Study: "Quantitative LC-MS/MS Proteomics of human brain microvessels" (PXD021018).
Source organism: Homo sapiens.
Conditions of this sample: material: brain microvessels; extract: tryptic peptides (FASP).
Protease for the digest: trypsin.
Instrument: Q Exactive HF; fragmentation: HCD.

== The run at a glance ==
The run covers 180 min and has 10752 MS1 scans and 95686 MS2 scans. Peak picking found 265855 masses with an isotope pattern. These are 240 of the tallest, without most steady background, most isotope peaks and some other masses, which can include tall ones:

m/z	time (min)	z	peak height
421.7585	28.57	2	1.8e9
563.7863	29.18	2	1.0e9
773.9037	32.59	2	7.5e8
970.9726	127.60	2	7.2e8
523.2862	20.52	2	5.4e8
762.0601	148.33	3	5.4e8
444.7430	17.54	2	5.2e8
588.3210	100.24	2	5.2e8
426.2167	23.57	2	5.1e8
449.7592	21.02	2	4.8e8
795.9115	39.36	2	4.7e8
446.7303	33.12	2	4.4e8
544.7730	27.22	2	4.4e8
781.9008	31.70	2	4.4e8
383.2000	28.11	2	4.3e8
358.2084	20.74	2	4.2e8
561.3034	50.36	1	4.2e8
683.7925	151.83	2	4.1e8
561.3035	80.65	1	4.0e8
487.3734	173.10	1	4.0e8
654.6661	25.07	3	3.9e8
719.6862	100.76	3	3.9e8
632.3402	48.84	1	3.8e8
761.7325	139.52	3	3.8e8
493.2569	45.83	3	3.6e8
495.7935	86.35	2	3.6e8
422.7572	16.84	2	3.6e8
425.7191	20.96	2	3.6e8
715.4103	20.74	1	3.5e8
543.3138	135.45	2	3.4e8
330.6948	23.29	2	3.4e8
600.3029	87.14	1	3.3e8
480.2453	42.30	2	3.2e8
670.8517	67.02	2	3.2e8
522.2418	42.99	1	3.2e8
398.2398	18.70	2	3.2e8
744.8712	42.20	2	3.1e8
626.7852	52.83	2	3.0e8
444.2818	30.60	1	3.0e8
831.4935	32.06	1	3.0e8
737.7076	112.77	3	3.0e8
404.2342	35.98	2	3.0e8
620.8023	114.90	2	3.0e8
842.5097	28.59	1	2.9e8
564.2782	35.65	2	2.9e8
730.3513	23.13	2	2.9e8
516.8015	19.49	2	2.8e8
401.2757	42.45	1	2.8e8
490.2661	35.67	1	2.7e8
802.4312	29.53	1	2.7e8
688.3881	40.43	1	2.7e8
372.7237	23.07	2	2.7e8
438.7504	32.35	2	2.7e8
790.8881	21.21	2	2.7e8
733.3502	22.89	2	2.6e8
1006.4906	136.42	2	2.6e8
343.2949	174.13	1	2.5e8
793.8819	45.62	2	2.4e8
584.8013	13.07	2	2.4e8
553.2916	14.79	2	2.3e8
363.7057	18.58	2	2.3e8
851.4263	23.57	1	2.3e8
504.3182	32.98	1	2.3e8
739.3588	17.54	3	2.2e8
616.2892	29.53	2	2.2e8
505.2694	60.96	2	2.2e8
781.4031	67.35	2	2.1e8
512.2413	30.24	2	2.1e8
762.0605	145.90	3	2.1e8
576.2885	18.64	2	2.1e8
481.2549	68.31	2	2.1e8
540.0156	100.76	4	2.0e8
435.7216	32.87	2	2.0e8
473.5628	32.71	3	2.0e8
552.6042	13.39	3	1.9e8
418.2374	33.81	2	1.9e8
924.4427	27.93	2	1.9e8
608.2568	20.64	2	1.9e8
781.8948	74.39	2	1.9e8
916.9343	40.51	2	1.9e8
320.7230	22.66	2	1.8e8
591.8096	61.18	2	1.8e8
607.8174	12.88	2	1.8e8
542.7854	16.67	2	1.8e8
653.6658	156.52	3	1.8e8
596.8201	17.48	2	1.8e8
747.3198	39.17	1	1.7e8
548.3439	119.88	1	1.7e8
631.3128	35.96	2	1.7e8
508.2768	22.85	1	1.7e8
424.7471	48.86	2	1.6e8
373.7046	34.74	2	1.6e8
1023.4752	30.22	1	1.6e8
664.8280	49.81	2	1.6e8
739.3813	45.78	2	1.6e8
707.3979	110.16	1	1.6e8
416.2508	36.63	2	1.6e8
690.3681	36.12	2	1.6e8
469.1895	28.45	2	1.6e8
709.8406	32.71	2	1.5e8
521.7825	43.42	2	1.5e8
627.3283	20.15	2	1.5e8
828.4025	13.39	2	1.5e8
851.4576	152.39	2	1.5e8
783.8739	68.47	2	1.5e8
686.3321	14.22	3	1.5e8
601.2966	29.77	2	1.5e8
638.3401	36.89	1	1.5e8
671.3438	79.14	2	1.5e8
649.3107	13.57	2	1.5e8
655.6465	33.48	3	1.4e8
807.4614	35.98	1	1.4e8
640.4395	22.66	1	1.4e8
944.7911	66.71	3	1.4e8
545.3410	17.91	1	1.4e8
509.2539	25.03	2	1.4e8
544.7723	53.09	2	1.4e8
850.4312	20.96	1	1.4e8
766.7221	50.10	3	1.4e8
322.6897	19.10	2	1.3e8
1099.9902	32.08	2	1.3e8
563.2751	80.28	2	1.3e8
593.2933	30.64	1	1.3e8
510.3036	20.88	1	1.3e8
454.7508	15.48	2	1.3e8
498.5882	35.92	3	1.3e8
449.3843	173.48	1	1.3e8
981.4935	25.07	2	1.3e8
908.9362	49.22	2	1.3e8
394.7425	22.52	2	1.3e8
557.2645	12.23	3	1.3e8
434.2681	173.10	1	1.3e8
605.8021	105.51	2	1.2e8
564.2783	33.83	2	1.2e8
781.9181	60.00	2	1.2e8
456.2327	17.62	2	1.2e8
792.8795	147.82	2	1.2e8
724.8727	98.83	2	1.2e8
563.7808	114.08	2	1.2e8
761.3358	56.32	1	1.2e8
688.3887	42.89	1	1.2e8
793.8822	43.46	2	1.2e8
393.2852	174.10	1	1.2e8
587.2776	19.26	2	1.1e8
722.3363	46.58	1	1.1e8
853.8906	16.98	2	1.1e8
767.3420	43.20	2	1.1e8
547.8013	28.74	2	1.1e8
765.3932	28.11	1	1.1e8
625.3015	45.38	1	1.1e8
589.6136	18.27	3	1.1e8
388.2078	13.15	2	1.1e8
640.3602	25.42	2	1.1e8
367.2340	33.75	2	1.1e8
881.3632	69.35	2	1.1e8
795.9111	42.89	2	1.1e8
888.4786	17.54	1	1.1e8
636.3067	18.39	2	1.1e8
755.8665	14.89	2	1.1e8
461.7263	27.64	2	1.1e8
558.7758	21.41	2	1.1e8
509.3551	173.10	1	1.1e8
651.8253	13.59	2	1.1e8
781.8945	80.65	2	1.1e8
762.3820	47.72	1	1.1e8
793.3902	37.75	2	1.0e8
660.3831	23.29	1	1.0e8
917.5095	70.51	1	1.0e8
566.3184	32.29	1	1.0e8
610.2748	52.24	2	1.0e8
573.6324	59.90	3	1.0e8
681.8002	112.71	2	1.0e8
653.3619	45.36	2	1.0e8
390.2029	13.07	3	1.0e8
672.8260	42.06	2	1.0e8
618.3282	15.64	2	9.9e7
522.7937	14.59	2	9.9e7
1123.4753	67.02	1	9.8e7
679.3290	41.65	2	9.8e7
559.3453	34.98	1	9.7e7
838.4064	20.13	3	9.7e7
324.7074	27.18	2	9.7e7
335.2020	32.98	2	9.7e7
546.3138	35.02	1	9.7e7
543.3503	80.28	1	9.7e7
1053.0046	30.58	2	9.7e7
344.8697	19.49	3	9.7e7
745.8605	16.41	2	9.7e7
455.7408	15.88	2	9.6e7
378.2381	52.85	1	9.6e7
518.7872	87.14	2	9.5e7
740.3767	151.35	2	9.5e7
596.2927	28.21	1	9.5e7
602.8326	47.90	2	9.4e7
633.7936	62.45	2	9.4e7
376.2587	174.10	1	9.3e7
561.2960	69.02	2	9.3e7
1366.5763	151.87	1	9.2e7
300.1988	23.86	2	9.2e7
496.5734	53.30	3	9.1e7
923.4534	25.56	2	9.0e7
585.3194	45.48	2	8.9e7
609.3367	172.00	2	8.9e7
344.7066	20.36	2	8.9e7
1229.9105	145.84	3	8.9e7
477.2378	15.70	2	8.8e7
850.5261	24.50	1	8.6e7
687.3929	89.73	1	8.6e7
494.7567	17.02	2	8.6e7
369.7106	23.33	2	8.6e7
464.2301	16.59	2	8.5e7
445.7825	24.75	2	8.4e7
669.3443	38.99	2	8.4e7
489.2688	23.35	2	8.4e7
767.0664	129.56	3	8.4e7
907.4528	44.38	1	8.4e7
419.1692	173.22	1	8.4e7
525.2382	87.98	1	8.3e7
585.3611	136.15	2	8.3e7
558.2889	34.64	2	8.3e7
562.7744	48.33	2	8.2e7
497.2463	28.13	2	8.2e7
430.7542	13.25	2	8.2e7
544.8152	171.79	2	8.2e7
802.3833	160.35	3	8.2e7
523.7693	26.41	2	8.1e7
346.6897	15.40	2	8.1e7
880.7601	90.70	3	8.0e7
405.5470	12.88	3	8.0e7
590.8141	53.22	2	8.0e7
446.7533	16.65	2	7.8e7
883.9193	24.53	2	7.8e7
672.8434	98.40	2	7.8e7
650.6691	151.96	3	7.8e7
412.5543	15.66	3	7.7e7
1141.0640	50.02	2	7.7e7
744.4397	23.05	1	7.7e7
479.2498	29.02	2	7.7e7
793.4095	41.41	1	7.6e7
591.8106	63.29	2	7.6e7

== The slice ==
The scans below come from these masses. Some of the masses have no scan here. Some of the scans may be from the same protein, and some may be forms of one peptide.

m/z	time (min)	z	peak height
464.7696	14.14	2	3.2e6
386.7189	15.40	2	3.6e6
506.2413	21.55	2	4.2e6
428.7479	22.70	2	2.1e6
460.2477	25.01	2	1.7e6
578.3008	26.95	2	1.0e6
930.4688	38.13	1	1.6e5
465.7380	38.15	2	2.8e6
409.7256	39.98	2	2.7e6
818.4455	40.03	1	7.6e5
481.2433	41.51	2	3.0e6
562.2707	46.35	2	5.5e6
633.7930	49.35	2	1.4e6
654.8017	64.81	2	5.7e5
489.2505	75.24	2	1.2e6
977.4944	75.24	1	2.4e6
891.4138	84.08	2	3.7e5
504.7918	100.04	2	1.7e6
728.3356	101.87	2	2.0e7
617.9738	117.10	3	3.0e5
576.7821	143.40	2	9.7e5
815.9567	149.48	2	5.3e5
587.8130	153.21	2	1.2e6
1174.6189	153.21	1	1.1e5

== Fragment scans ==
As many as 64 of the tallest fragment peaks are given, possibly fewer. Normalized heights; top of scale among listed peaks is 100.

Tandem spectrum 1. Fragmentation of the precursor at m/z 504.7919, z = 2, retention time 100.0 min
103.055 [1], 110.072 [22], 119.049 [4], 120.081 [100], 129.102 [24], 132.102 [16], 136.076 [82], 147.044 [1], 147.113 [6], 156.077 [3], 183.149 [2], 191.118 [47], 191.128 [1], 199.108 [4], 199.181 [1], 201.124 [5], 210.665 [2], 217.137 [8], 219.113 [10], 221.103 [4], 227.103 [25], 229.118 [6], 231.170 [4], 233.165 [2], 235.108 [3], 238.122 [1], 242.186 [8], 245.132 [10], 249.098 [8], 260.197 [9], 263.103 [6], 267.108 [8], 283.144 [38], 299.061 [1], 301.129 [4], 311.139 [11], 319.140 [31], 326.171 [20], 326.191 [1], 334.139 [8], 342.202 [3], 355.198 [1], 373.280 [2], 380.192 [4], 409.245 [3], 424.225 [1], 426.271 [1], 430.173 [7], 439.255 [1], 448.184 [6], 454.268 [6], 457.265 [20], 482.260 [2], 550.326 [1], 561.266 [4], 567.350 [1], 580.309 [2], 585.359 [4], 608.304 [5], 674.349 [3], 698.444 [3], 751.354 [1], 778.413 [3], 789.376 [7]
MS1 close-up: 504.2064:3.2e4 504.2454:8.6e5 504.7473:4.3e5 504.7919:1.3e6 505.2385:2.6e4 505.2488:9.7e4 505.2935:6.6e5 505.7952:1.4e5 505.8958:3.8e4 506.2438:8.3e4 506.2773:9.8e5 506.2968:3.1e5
Leading candidate: YFLKPEVL
Reliability: 0.65
Protein: Neutral cholesterol ester hydrolase 1 (NCEH1, Q6PIU2), if the peptide is right
Peak labels: 120.081: F immonium; 132.102: y1; 136.076: Y immonium; 199.108: int. PE-28; 201.124: int. EV-28; 227.103: int. PE; 229.118: int. EV; 231.170: y2; 242.186: int. LK; 283.144: a2; 311.139: b2; 326.171: int. PEV; 342.202: y3-18; 355.198: int. KPE; 424.225: b3; 439.255: y4-18; 454.268: int. KPEV; 457.265: y4; 567.350: y5-18; 585.359: y5; 698.444: y6; 778.413: b6

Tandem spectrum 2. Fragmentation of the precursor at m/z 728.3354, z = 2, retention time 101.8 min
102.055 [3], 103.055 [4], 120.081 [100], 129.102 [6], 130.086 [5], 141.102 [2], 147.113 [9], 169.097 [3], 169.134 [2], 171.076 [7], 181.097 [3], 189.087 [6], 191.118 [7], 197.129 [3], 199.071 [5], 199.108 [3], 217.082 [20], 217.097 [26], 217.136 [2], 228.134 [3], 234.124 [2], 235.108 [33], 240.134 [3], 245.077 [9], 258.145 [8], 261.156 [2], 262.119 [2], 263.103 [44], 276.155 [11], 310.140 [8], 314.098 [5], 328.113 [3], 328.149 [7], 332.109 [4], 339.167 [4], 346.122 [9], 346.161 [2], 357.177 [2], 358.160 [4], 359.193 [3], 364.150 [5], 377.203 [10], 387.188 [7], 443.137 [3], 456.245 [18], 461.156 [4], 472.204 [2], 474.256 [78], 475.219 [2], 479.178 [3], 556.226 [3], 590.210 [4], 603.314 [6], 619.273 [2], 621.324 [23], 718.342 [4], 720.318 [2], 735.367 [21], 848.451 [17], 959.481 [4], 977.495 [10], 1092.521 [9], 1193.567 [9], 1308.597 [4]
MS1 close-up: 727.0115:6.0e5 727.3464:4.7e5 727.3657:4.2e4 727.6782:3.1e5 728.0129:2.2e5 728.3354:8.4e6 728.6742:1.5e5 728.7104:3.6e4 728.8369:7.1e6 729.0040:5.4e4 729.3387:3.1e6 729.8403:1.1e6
Leading candidate: FDTDELNFPTEK
Reliability: 0.99
Protein: Sodium/potassium-transporting ATPase subunit alpha-2 (ATP1A2, P50993)
Peak labels: 102.055: E immonium; 120.081: F immonium; 129.102: y1-18; 130.086: y1-17; 147.113: y1; 181.097: int. PT-18; 189.087: int. DT-28; 199.071: int. DT-18; 199.108: int. PT; 217.082: int. DT; 228.134: int. LN; 234.124: int. NF-28; 235.108: a2; 245.077: int. DE; 258.145: y2-18; 262.119: int. NF; 263.103: b2; 276.155: y2; 310.140: int. PTE-18; 314.098: int. DTD-18; 328.113: int. TDE-18; 328.149: int. PTE; 332.109: int. DTD; 339.167: int. ELN-18; 346.122: int. TDE; 357.177: int. ELN; 358.160: int. DEL; 359.193: y3-18; 364.150: b3; 377.203: y3; 456.245: y4-18; 472.204: int. DELN; 474.256: y4; 475.219: int. FPTE; 479.178: b4; 590.210: b5-18; 603.314: y5-18; 621.324: y5; 718.342: y6-17; 735.367: y6; 848.451: y7; 959.481: y8-18; 977.495: y8; 1092.521: y9; 1193.567: y10; 1308.597: y11

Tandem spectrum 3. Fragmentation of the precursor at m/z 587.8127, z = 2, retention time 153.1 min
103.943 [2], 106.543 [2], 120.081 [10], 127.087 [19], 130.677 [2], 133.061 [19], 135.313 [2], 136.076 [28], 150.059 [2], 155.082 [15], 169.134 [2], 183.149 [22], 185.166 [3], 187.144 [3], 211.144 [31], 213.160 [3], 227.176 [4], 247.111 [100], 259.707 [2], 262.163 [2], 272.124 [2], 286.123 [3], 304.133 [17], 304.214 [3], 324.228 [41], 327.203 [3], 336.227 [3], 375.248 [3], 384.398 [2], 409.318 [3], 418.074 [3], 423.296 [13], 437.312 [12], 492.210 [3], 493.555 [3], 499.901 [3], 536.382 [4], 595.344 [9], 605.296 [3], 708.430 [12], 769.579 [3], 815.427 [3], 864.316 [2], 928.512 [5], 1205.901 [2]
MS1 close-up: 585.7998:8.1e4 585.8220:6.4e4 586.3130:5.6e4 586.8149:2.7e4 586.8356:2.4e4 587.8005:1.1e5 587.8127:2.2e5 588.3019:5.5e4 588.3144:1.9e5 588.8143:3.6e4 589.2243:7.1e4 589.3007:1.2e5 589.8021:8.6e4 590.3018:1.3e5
Leading candidate: IPIIVGDYGPM
Reliability: 0.99
Protein: Sorting nexin-9 (SNX9, Q9Y5X1)
Peak labels: 127.087: int. GP-28; 136.076: Y immonium; 150.059: y1; 155.082: int. GP; 183.149: a2; 185.166: int. IV-28; 211.144: b2; 213.160: int. IV; 227.176: int. II; 247.111: y2; 272.124: int. VGD; 286.123: y3-18; 304.133: y3; 324.228: b3; 409.318: a4; 423.296: int. PIIV; 437.312: b4; 536.382: b5; 595.344: int. PIIVGD; 708.430: b7; 928.512: b9

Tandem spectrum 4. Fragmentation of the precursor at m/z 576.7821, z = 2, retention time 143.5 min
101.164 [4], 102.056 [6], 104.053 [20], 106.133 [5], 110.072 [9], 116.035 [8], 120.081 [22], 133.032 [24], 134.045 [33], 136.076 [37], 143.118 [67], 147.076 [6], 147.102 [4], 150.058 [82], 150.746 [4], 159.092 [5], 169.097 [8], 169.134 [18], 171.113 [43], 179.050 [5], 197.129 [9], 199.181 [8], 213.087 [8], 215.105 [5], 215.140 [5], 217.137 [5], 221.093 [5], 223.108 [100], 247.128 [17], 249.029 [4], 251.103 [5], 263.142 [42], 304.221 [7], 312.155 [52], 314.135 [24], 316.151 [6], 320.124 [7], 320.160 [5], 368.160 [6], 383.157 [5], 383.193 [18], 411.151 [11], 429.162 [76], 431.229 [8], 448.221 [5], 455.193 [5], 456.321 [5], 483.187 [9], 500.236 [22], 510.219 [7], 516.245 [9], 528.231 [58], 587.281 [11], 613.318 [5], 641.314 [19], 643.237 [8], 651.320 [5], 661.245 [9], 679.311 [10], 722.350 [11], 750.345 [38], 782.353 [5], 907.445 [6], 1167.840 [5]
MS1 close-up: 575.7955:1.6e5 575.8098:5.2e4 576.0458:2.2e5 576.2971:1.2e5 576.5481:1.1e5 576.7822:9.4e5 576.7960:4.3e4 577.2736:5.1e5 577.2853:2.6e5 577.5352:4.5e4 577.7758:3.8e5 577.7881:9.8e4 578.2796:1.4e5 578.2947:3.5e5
Leading candidate: APVDFGYVGID
Reliability: 0.99
Protein: Septin-9 (SEPTIN9, Q9UHD8)
Peak labels: 116.035: y1-18; 120.081: F immonium; 134.045: y1; 136.076: Y immonium; 169.097: b2; 247.128: y2; 383.193: b4; 587.281: b6; 722.350: a7; 750.345: b7

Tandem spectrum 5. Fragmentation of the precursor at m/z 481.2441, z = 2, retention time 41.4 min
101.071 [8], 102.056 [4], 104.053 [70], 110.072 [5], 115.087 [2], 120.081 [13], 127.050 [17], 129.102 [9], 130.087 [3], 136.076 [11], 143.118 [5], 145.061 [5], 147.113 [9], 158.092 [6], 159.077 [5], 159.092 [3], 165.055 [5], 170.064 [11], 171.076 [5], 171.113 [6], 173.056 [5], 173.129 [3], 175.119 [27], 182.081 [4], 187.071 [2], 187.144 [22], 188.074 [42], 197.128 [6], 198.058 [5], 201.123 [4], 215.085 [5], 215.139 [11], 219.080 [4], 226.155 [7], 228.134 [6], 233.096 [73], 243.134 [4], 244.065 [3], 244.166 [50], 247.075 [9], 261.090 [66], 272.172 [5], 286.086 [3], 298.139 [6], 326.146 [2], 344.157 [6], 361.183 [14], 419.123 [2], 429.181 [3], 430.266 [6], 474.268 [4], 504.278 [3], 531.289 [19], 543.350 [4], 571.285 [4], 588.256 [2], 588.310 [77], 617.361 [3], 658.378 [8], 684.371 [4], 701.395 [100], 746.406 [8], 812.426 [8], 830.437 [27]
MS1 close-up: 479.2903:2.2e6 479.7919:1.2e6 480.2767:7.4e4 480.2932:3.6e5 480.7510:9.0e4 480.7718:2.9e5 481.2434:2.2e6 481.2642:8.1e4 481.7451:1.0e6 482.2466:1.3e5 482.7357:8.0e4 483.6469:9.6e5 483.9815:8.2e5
Leading candidate: MELGGLGER
Reliability: 0.99
Protein: Sodium/potassium-transporting ATPase subunit alpha-2 (ATP1A2, P50993) (or a close relative)
Peak labels: 102.056: E immonium; 104.053: M immonium; 143.118: int. LG-28; 158.092: y1-17; 159.077: int. GE-28; 171.113: int. LG; 175.119: y1; 187.071: int. GE; 215.139: int. EL-28; 228.134: int. LGG; 233.096: a2; 243.134: int. EL; 261.090: b2; 344.157: y3-17; 361.183: y3; 474.268: y4; 531.289: y5; 571.285: y6-17; 588.310: y6; 684.371: y7-17; 701.395: y7; 812.426: y8-18; 830.437: y8

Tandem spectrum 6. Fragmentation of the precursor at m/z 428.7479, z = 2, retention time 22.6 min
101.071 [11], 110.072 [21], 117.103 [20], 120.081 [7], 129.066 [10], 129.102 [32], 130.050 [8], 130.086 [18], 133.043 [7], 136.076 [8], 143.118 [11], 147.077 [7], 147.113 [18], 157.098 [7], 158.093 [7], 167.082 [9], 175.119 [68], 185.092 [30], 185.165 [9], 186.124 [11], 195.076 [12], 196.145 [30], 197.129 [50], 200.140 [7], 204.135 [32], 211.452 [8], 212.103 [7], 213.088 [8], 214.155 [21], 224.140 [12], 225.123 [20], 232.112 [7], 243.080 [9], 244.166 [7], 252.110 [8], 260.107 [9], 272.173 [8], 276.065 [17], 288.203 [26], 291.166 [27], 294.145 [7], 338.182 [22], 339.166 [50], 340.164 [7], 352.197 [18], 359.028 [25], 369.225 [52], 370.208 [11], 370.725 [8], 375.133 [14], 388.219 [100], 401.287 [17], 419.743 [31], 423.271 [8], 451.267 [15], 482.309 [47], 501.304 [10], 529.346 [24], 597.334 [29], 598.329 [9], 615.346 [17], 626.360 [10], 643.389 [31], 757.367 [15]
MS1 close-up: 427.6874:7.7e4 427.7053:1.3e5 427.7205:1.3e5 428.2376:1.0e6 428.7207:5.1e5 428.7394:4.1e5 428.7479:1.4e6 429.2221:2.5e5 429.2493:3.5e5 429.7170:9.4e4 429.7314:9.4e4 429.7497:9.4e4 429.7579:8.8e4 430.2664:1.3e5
Leading candidate: QLNLPSGK
Reliability: 0.99
Protein: Sodium/potassium-transporting ATPase subunit alpha-2 (ATP1A2, P50993)
Peak labels: 101.071: a1; 129.102: y1-18; 130.086: y1-17; 147.113: y1; 186.124: y2-18; 204.135: y2; 214.155: a2; 224.140: b2-18; 225.123: b2-17; 291.166: y3; 338.182: b3-18; 339.166: b3-17; 370.208: y4-18; 388.219: y4; 419.743: parent-18^2; 451.267: b4-18; 501.304: y5; 597.334: y6-18; 615.346: y6

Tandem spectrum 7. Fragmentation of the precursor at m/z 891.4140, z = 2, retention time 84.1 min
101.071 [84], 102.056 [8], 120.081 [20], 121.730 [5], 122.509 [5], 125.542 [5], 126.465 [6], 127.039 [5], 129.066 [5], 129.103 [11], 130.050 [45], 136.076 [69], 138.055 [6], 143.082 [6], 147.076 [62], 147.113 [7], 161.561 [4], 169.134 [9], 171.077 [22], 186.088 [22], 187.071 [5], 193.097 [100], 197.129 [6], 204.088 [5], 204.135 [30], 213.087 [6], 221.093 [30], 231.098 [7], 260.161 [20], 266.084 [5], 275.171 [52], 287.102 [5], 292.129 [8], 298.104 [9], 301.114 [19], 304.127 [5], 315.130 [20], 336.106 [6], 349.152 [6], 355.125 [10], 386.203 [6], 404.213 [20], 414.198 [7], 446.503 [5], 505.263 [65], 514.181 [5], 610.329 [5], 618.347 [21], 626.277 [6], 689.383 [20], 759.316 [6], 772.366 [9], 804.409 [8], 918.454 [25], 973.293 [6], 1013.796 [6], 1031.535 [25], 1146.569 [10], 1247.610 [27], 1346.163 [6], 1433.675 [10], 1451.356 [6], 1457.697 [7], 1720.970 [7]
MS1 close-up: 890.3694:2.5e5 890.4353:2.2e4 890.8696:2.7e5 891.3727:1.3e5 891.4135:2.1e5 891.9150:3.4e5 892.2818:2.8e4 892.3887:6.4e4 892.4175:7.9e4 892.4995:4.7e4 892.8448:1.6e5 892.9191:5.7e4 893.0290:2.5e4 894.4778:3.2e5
Leading candidate: GYQGETDLNDAITEAGK
Reliability: 0.99
Protein: Sorting nexin-9 (SNX9, Q9Y5X1)
Peak labels: 101.071: Q immonium; 102.056: E immonium; 129.066: int. AG; 129.103: y1-18; 136.076: Y immonium; 147.113: y1; 186.088: int. QG; 187.071: int. GE; 193.097: a2; 204.135: y2; 213.087: int. ET-18; 221.093: b2; 231.098: int. ET; 275.171: y3; 292.129: int. YQ; 301.114: int. NDA; 315.130: int. QGE; 349.152: b3; 386.203: y4-18; 404.213: y4; 414.198: int. LNDA; 505.263: y5; 618.347: y6; 689.383: y7; 772.366: y15-18^2; 804.409: y8; 918.454: y9; 1031.535: y10; 1146.569: y11; 1247.610: y12; 1433.675: y14

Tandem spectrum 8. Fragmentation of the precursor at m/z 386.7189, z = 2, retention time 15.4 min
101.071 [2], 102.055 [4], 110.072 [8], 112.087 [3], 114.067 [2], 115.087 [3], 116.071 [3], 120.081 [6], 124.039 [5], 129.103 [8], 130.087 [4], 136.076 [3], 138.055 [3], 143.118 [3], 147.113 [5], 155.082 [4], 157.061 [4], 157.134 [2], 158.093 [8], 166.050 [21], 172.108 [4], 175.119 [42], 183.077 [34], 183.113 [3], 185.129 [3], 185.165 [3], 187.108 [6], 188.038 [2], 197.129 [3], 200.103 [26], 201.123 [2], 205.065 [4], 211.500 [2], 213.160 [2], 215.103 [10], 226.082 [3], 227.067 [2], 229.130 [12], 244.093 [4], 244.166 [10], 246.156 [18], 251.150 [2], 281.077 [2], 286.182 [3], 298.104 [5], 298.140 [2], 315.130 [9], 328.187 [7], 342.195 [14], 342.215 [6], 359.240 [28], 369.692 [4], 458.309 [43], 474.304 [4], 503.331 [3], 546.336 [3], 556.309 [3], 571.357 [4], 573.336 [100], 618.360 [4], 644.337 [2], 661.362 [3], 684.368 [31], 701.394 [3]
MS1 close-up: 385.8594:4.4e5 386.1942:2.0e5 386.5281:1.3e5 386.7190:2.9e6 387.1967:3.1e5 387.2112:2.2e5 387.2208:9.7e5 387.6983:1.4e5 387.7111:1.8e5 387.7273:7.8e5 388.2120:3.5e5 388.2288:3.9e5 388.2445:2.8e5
Leading candidate: AQDVLAR
Reliability: 0.99
Protein: Sodium/potassium-transporting ATPase subunit alpha-2 (ATP1A2, P50993)
Peak labels: 101.071: Q immonium; 112.087: R-17 immonium; 157.134: int. LA-28; 158.093: y1-17; 172.108: a2; 175.119: y1; 183.077: b2-17; 185.129: int. LA; 185.165: int. VL-28; 187.108: int. DV-28; 200.103: b2; 213.160: int. VL; 215.103: int. DV; 229.130: y2-17; 244.093: int. QD; 246.156: y2; 298.104: b3-17; 315.130: b3; 328.187: int. DVL; 342.195: y6-18^2; 342.215: y3-17; 359.240: y3; 458.309: y4; 556.309: y5-17; 573.336: y5; 684.368: y6-17; 701.394: y6

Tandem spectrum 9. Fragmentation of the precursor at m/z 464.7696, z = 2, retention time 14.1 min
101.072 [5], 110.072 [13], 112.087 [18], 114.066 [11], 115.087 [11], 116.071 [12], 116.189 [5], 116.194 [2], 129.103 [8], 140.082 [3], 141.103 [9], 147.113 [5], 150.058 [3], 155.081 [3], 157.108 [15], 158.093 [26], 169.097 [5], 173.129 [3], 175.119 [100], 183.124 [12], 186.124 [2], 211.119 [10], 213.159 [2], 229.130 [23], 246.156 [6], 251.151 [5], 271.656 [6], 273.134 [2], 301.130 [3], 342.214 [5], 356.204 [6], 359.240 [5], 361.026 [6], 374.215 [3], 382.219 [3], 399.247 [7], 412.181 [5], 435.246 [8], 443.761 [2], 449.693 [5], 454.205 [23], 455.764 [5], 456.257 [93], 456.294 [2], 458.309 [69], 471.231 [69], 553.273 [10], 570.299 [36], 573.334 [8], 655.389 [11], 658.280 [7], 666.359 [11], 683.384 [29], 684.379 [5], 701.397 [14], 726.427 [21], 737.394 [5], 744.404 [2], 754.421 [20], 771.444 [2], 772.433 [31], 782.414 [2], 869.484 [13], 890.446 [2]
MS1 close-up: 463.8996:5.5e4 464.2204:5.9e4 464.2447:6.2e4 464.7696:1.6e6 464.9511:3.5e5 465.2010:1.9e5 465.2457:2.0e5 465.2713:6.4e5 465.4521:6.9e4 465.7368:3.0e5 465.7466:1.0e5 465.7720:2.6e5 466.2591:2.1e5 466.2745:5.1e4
Relative to scan 8, this peptide measures about 156.10 Da heavier. Shared peaks include that scan's y1, y2, y3, y4, y5 and y6. Moved by the same mass: scan 8's b2 to 356.204 (b3 here), b3 to 471.231 (b4 here).
Leading candidate: RAQDVLAR
Reliability: 0.99
Protein: Sodium/potassium-transporting ATPase subunit alpha-2 (ATP1A2, P50993)
Peak labels: 101.072: Q immonium; 112.087: R-17 immonium; 157.108: y1-18; 158.093: y1-17; 175.119: y1; 211.119: b2-17; 213.159: int. VL; 229.130: y2-17; 246.156: y2; 342.214: y3-17; 356.204: b3; 359.240: y3; 454.205: b4-17; 455.764: parent-18^2; 456.257: parent-17^2; 458.309: y4; 471.231: b4; 553.273: b5-17; 570.299: b5; 573.334: y5; 655.389: a6; 666.359: b6-17; 683.384: b6; 701.397: y6; 726.427: a7; 737.394: b7-17; 754.421: b7; 772.433: y7

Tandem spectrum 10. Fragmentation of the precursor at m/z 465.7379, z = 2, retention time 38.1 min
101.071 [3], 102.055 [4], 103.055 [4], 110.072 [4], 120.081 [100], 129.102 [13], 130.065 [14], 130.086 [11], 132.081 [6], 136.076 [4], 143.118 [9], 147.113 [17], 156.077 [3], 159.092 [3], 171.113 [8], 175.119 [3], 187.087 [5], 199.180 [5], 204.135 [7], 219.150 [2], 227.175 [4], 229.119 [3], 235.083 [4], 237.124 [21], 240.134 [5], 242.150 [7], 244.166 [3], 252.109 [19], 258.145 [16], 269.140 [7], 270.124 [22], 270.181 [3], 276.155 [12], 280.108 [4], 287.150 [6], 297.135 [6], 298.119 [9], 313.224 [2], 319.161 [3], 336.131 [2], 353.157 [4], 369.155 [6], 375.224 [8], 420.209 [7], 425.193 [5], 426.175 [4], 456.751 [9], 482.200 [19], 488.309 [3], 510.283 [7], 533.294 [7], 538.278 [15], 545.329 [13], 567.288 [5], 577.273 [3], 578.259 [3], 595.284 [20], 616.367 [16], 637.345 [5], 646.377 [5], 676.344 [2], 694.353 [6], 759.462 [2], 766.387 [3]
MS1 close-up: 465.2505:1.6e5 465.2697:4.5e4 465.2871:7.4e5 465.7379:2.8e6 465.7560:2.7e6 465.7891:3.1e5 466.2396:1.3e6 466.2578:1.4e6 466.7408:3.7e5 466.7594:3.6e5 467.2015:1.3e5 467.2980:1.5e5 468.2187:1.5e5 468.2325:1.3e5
Leading candidate: NHTEIVFA
Reliability: 0.95
Protein: Sodium/potassium-transporting ATPase subunit alpha-2 (ATP1A2, P50993) (or a close relative)
Peak labels: 102.055: E immonium; 110.072: H immonium; 120.081: F immonium; 235.083: b2-17; 237.124: y2; 252.109: b2; 336.131: b3-17; 353.157: b3; 482.200: b4; 567.288: a5; 577.273: b5-18; 578.259: b5-17; 595.284: b5; 676.344: b6-18; 694.353: b6

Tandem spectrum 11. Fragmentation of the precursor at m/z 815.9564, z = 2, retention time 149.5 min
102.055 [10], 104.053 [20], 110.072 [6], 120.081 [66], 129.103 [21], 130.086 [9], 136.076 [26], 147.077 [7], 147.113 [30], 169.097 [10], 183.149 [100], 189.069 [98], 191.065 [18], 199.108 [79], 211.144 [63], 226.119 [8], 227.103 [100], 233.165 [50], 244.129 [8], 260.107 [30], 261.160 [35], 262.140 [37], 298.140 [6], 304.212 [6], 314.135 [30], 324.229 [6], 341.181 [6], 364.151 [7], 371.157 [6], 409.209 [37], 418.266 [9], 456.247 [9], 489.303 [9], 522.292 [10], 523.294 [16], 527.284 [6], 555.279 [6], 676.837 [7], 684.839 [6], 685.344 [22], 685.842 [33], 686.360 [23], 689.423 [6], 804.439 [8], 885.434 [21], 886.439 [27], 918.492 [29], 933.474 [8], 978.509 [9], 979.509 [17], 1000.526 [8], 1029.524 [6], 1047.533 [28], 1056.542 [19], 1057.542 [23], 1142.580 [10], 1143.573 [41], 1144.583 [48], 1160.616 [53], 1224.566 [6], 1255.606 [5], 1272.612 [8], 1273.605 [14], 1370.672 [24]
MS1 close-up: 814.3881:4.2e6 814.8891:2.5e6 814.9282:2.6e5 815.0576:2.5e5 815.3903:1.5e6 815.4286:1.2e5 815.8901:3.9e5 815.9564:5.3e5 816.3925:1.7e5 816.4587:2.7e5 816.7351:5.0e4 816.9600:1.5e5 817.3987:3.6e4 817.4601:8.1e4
Leading candidate: FLPILENDSIAGTIK
Reliability: 0.99
Protein: Negative elongation factor C/D (NELFCD, Q8IXH7)
Peak labels: 102.055: E immonium; 120.081: F immonium; 129.103: y1-18; 130.086: y1-17; 147.113: y1; 233.165: a2; 261.160: b2; 324.229: int. LPI; 418.266: y4; 489.303: y5; 689.423: y7; 804.439: y8; 918.492: y9; 1029.524: b9; 1047.533: y10; 1160.616: y11

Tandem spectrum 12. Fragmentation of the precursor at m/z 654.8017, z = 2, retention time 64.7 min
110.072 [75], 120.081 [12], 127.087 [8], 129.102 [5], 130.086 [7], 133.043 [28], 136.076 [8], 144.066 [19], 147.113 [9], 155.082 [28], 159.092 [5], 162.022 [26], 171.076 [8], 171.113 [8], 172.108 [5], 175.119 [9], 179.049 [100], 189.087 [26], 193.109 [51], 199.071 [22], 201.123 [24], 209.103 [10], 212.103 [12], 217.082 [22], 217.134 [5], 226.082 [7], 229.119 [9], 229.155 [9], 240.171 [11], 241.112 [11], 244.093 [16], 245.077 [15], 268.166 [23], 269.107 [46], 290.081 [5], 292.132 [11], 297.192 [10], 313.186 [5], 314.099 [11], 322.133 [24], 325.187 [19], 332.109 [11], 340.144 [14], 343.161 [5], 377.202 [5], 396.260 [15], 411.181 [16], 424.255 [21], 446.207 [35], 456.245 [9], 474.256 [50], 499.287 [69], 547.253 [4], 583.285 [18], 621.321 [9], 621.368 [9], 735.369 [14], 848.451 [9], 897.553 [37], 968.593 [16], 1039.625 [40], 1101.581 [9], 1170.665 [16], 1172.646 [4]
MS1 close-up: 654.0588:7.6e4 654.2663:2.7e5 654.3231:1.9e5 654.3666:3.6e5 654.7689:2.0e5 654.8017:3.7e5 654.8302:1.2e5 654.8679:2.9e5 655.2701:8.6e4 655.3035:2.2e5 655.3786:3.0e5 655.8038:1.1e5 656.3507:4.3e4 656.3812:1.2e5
Relative to scan 2, the neutral mass is about 147.07 Da lighter. The peaks in common include that scan's y1, y3, y4, y5, y6 and y7. Shifted by that mass: that scan's b3 to 217.082 (b2 here), b4 to 332.109 (b3 here).
Leading candidate: DTDELNFPTEK
Reliability: 0.99
Protein: Sodium/potassium-transporting ATPase subunit alpha-2 (ATP1A2, P50993)
Peak labels: 120.081: F immonium; 129.102: y1-18; 130.086: y1-17; 147.113: y1; 189.087: a2; 199.071: b2-18; 217.082: b2; 314.099: b3-18; 332.109: b3; 377.202: y3; 456.245: y4-18; 474.256: y4; 621.321: y5; 735.369: y6; 848.451: y7

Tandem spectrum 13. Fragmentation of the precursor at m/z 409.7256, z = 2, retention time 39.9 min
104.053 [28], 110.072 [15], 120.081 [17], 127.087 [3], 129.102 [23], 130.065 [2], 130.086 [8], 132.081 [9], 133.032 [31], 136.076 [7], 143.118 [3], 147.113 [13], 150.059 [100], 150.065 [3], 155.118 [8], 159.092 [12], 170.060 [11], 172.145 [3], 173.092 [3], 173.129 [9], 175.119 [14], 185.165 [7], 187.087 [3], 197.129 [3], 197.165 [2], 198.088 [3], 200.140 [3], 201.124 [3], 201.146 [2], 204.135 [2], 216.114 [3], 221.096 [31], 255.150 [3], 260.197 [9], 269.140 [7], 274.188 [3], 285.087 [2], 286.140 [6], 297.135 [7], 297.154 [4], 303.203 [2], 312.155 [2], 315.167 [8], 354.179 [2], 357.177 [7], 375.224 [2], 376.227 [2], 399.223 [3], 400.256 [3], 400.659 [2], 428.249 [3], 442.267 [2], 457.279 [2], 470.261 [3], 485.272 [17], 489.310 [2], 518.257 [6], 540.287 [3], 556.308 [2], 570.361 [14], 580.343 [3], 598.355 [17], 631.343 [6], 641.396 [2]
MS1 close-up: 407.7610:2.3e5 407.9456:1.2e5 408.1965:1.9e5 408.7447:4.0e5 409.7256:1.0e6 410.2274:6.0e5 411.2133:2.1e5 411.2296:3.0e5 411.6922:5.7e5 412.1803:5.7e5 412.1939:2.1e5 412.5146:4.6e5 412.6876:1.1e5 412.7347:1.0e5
Leading candidate: KADIGIAM
Reliability: 0.99
Protein: Sodium/potassium-transporting ATPase subunit alpha-2 (ATP1A2, P50993) (or a close relative)
Peak labels: 104.053: M immonium; 150.059: y1; 172.145: a2; 200.140: b2; 221.096: y2; 286.140: int. DIG; 297.154: b3-18; 315.167: b3; 357.177: int. ADIG; 399.223: int. DIGI; 400.256: a4; 428.249: b4; 457.279: a5; 485.272: b5; 570.361: a6; 580.343: b6-18; 598.355: b6

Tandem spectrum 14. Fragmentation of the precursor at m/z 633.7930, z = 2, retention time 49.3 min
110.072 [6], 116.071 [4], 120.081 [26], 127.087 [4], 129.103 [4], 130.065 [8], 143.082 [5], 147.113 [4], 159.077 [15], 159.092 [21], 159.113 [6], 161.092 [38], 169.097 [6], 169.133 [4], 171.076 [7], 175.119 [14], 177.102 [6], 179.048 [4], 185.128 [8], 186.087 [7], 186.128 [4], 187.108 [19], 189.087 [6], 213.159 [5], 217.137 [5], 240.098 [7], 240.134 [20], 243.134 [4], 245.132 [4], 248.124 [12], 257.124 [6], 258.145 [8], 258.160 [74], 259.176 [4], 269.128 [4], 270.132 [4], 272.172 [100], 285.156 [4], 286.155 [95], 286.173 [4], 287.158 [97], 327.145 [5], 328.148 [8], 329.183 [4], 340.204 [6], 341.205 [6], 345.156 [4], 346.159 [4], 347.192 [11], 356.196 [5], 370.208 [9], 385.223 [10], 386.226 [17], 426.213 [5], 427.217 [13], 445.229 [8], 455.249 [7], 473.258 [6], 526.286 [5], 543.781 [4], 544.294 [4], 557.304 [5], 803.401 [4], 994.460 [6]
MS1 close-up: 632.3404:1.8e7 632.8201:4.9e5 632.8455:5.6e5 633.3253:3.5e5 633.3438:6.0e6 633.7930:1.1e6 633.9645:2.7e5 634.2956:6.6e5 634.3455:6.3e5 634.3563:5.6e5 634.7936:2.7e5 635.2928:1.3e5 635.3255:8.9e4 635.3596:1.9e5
Leading candidate: STFDC[Carbamidomethyl]VVADPR
Reliability: 0.35
Protein: Sorting nexin-9 (SNX9, Q9Y5X1), if the peptide is right
Peak labels: 120.081: F immonium; 161.092: a2; 171.076: b2-18; 175.119: y1; 189.087: b2; 272.172: y2; 557.304: y5

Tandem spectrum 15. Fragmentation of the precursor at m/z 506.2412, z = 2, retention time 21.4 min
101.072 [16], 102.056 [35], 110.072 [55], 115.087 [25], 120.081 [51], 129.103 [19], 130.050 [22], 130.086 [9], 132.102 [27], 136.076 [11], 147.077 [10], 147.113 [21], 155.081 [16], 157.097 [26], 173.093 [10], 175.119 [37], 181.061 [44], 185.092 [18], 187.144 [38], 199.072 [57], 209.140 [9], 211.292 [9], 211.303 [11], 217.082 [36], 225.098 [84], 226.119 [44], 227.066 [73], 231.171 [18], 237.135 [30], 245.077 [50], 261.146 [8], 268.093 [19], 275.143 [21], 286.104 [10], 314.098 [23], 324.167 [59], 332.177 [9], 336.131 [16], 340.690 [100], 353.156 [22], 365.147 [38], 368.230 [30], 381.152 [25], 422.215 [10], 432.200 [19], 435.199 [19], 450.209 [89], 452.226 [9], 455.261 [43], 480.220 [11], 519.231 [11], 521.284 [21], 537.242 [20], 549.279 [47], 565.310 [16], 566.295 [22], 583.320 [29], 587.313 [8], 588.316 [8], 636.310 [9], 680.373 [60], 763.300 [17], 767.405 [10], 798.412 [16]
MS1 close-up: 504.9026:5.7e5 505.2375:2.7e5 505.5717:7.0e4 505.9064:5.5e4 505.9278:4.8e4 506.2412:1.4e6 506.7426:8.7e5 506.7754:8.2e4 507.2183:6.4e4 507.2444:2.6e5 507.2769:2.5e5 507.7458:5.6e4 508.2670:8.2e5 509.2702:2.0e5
Leading candidate: EDSPQSHVL
Reliability: 0.99
Protein: Sodium/potassium-transporting ATPase subunit alpha-2 (ATP1A2, P50993)
Peak labels: 101.072: Q immonium; 102.056: a1; 110.072: H immonium; 132.102: y1; 217.082: a2; 227.066: b2-18; 231.171: y2; 245.077: b2; 314.098: b3-18; 324.167: int. SHV; 332.177: y6-17^2; 340.690: y6^2; 353.156: int. QSH; 368.230: y3; 450.209: int. PQSH; 452.226: int. QSHV; 455.261: y4; 549.279: int. PQSHV; 565.310: y5-18; 566.295: y5-17; 583.320: y5; 680.373: y6; 763.300: b7-18; 767.405: y7

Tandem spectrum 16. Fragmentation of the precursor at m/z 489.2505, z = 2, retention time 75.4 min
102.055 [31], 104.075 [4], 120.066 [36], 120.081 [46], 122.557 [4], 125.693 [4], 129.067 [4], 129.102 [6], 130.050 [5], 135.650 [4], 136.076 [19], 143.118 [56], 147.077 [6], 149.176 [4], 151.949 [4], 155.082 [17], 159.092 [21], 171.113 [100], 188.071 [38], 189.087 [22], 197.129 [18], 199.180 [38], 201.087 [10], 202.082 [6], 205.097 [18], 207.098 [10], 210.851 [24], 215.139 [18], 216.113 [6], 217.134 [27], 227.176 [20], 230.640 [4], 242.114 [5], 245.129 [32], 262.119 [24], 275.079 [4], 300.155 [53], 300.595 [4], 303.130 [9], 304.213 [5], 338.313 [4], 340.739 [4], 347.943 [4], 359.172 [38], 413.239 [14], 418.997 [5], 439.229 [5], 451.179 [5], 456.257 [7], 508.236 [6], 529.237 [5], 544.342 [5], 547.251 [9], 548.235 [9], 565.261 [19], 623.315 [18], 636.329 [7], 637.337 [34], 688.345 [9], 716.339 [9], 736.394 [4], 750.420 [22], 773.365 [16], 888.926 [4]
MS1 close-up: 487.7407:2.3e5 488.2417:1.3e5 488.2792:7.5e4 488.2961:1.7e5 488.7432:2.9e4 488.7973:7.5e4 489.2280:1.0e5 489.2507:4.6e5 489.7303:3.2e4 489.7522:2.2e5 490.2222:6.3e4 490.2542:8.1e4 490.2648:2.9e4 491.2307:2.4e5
Leading candidate: VAEIPFNST
Reliability: 0.99
Protein: Sodium/potassium-transporting ATPase subunit alpha-2 (ATP1A2, P50993) (or a close relative)
Peak labels: 102.055: y1-18; 120.066: y1; 120.081: F immonium; 143.118: a2; 171.113: b2; 189.087: y2-18; 201.087: int. AE; 202.082: int. NS; 207.098: y2; 217.134: int. PF-28; 245.129: int. PF; 262.119: int. FN; 300.155: b3; 303.130: y3-18; 359.172: int. PFN; 413.239: b4; 451.179: y4-17; 547.251: y5-18; 548.235: y5-17; 565.261: y5

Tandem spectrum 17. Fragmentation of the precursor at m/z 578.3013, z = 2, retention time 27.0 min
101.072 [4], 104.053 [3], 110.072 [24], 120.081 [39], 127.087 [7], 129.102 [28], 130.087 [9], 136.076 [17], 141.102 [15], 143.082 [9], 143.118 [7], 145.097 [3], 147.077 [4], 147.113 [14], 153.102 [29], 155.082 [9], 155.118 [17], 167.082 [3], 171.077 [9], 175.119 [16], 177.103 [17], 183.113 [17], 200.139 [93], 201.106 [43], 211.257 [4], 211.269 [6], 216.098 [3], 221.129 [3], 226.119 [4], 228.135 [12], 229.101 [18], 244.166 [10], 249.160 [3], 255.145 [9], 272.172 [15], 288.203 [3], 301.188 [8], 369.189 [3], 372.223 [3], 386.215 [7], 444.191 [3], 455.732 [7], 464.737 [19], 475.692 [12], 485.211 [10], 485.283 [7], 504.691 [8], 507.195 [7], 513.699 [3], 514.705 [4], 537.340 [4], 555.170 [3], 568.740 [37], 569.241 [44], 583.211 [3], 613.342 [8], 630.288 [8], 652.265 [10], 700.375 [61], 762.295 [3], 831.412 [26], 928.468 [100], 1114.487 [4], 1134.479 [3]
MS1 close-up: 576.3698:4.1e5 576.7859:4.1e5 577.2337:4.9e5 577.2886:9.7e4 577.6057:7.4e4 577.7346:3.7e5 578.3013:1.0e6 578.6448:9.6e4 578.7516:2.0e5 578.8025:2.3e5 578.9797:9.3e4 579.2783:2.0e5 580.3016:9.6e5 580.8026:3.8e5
Leading candidate: NIPMSQVNPR
Reliability: 0.99
Protein: Sodium/potassium-transporting ATPase subunit alpha-2 (ATP1A2, P50993)
Peak labels: 101.072: Q immonium; 104.053: M immonium; 175.119: y1; 200.139: a2; 201.106: int. PM-28; 216.098: int. SQ; 228.135: b2; 229.101: int. PM; 255.145: y2-17; 272.172: y2; 369.189: y3-17; 386.215: y3; 444.191: int. PMSQ; 455.732: y8-18^2; 464.737: y8^2; 485.283: y4; 613.342: y5; 700.375: y6; 831.412: y7; 928.468: y8

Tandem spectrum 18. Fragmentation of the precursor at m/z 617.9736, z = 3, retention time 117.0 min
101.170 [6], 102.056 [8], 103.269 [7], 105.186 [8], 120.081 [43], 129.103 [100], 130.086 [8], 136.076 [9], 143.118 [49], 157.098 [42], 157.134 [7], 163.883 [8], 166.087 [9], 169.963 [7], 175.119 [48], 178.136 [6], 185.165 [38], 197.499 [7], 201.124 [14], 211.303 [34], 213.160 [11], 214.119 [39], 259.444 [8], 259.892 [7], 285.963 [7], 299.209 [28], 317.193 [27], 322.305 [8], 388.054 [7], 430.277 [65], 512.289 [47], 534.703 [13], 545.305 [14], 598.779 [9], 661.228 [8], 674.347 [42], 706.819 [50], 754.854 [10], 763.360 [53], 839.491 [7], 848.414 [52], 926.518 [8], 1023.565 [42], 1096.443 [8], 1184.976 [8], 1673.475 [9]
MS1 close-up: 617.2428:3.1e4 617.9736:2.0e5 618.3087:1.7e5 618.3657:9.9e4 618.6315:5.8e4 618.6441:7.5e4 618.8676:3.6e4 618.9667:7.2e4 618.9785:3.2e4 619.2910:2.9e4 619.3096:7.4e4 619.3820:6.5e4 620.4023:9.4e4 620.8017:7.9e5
Leading candidate: GVGIISEGNETVEDIAAR and a sodium ion in place of a proton (+21.982 Da), position not fixed by the fragments
Reliability: 0.90
Protein: Sodium/potassium-transporting ATPase subunit alpha-2 (ATP1A2, P50993) (or a close relative)
Peak labels: 102.056: E immonium; 129.103: a2; 157.098: b2; 175.119: y1; 201.124: int. IS; 214.119: b3; 317.193: y3; 430.277: y4; 545.305: y5; 598.779: y11^2; 674.347: y6; 706.819: y13^2; 754.854: y14-17^2; 763.360: y14^2; 848.414: y16^2

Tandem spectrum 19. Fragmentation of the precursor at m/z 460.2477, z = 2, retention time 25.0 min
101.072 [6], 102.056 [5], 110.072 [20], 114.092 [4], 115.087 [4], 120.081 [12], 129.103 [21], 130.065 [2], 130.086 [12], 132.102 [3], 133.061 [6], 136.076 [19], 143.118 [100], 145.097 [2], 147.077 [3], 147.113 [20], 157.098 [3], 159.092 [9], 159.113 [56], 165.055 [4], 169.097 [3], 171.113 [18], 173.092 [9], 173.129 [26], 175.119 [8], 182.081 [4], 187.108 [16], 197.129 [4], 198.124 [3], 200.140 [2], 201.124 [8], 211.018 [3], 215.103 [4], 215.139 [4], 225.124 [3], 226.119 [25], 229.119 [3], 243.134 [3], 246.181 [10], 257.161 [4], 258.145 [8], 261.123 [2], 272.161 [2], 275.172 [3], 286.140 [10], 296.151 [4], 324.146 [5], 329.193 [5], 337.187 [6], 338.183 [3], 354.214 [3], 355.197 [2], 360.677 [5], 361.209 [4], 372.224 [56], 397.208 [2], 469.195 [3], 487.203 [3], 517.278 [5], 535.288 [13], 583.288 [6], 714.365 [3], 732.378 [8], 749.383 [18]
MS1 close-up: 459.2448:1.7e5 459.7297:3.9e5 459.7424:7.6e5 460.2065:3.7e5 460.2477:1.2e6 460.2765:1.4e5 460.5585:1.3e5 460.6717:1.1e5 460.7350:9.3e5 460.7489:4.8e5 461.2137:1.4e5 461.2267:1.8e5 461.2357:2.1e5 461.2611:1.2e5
Leading candidate: GIDVYPQK
Reliability: 0.99
Protein: Septin-9 (SEPTIN9, Q9UHD8)
Peak labels: 101.072: Q immonium; 129.103: y1-18; 130.086: y1-17; 136.076: Y immonium; 143.118: a2; 147.113: y1; 171.113: b2; 187.108: int. DV-28; 198.124: int. PQ-28; 201.124: int. ID-28; 215.103: int. DV; 226.119: int. PQ; 229.119: int. ID; 257.161: y2-18; 258.145: a3; 261.123: int. YP; 275.172: y2; 286.140: b3; 354.214: y3-18; 355.197: y3-17; 372.224: y3; 517.278: y4-18; 535.288: y4; 749.383: y6

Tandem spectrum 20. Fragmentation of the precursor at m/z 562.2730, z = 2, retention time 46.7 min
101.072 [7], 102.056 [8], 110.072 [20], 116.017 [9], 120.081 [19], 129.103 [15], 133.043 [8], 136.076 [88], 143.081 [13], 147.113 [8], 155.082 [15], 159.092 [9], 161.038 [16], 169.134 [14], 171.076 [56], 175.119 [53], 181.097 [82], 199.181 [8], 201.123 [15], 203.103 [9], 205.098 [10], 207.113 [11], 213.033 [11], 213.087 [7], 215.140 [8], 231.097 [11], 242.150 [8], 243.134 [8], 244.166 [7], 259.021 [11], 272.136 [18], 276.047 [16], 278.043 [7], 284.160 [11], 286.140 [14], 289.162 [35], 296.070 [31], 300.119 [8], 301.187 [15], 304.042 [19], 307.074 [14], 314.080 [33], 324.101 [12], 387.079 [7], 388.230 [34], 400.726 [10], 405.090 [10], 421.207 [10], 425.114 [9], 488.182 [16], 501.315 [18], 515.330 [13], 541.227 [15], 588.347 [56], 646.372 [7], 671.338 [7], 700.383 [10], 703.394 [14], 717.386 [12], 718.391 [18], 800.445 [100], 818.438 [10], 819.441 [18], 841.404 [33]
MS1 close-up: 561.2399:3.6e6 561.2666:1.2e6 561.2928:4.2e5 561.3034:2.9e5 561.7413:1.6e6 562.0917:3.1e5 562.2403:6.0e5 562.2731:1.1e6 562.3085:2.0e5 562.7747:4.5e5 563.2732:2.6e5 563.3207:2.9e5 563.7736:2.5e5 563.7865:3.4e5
Leading candidate: YC[Carbamidomethyl]PGMGVALR
Reliability: 0.99
Protein: Sodium/potassium-transporting ATPase subunit alpha-2 (ATP1A2, P50993) (or a close relative)
Peak labels: 133.043: C(cam) immonium; 136.076: Y immonium; 175.119: y1; 324.101: b2; 400.726: y8^2; 515.330: y5; 646.372: y6; 703.394: y7; 800.445: y8

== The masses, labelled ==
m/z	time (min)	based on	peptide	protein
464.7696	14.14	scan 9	RAQDVLAR	ATP1A2
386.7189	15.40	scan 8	AQDVLAR	ATP1A2
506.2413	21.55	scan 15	EDSPQSHVL	ATP1A2
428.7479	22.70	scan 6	QLNLPSGK	ATP1A2
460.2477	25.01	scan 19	GIDVYPQK	SEPTIN9
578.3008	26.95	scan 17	NIPMSQVNPR	ATP1A2
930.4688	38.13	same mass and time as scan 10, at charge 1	NHTEIVFA	ATP1A2 (or a close relative)
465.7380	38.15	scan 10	NHTEIVFA	ATP1A2 (or a close relative)
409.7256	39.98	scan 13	KADIGIAM	ATP1A2 (or a close relative)
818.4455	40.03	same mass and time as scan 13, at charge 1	KADIGIAM	ATP1A2 (or a close relative)
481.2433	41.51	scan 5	MELGGLGER	ATP1A2 (or a close relative)
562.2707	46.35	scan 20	YC[Carbamidomethyl]PGMGVALR	ATP1A2 (or a close relative)
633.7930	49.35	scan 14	STFDC[Carbamidomethyl]VVADPR (only a guess)	SNX9, if the peptide is right
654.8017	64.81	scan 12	DTDELNFPTEK	ATP1A2
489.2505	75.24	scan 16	VAEIPFNST	ATP1A2 (or a close relative)
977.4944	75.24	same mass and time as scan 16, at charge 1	VAEIPFNST	ATP1A2 (or a close relative)
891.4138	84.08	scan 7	GYQGETDLNDAITEAGK	SNX9
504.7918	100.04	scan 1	YFLKPEVL (uncertain)	NCEH1, if the peptide is right
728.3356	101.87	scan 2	FDTDELNFPTEK	ATP1A2
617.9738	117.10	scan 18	GVGIISEGNETVEDIAAR with a sodium ion in place of a proton (+21.982 Da) (unlocalised)	ATP1A2 (or a close relative)
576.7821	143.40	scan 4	APVDFGYVGID	SEPTIN9
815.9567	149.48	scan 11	FLPILENDSIAGTIK	NELFCD
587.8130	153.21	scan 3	IPIIVGDYGPM	SNX9
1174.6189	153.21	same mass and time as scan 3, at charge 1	IPIIVGDYGPM	SNX9

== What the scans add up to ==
- Scans 2, 5, 6, 8, 9, 10, 12, 13, 15, 16, 17, 18 and 20: 13 peptides of Sodium/potassium-transporting ATPase subunit alpha-2 (ATP1A2, P50993). These scans cover residues 65-72, 475-483, 494-502, 540-548, 554-561, 568-579, 627-644, 646-655, 681-688, 724-731 and 967-976 of its 1020 residues. 6 of the peptides could also come from a close relative.
- Scans 3 and 7: 2 peptides of Sorting nexin-9 (SNX9, Q9Y5X1). These scans cover residues 232-242 and 453-469 of its 595 residues. Scan 14 may belong here too.
- Scans 4 and 19: 2 peptides of Septin-9 (SEPTIN9, Q9UHD8). These scans cover residues 272-282 and 469-476 of its 586 residues.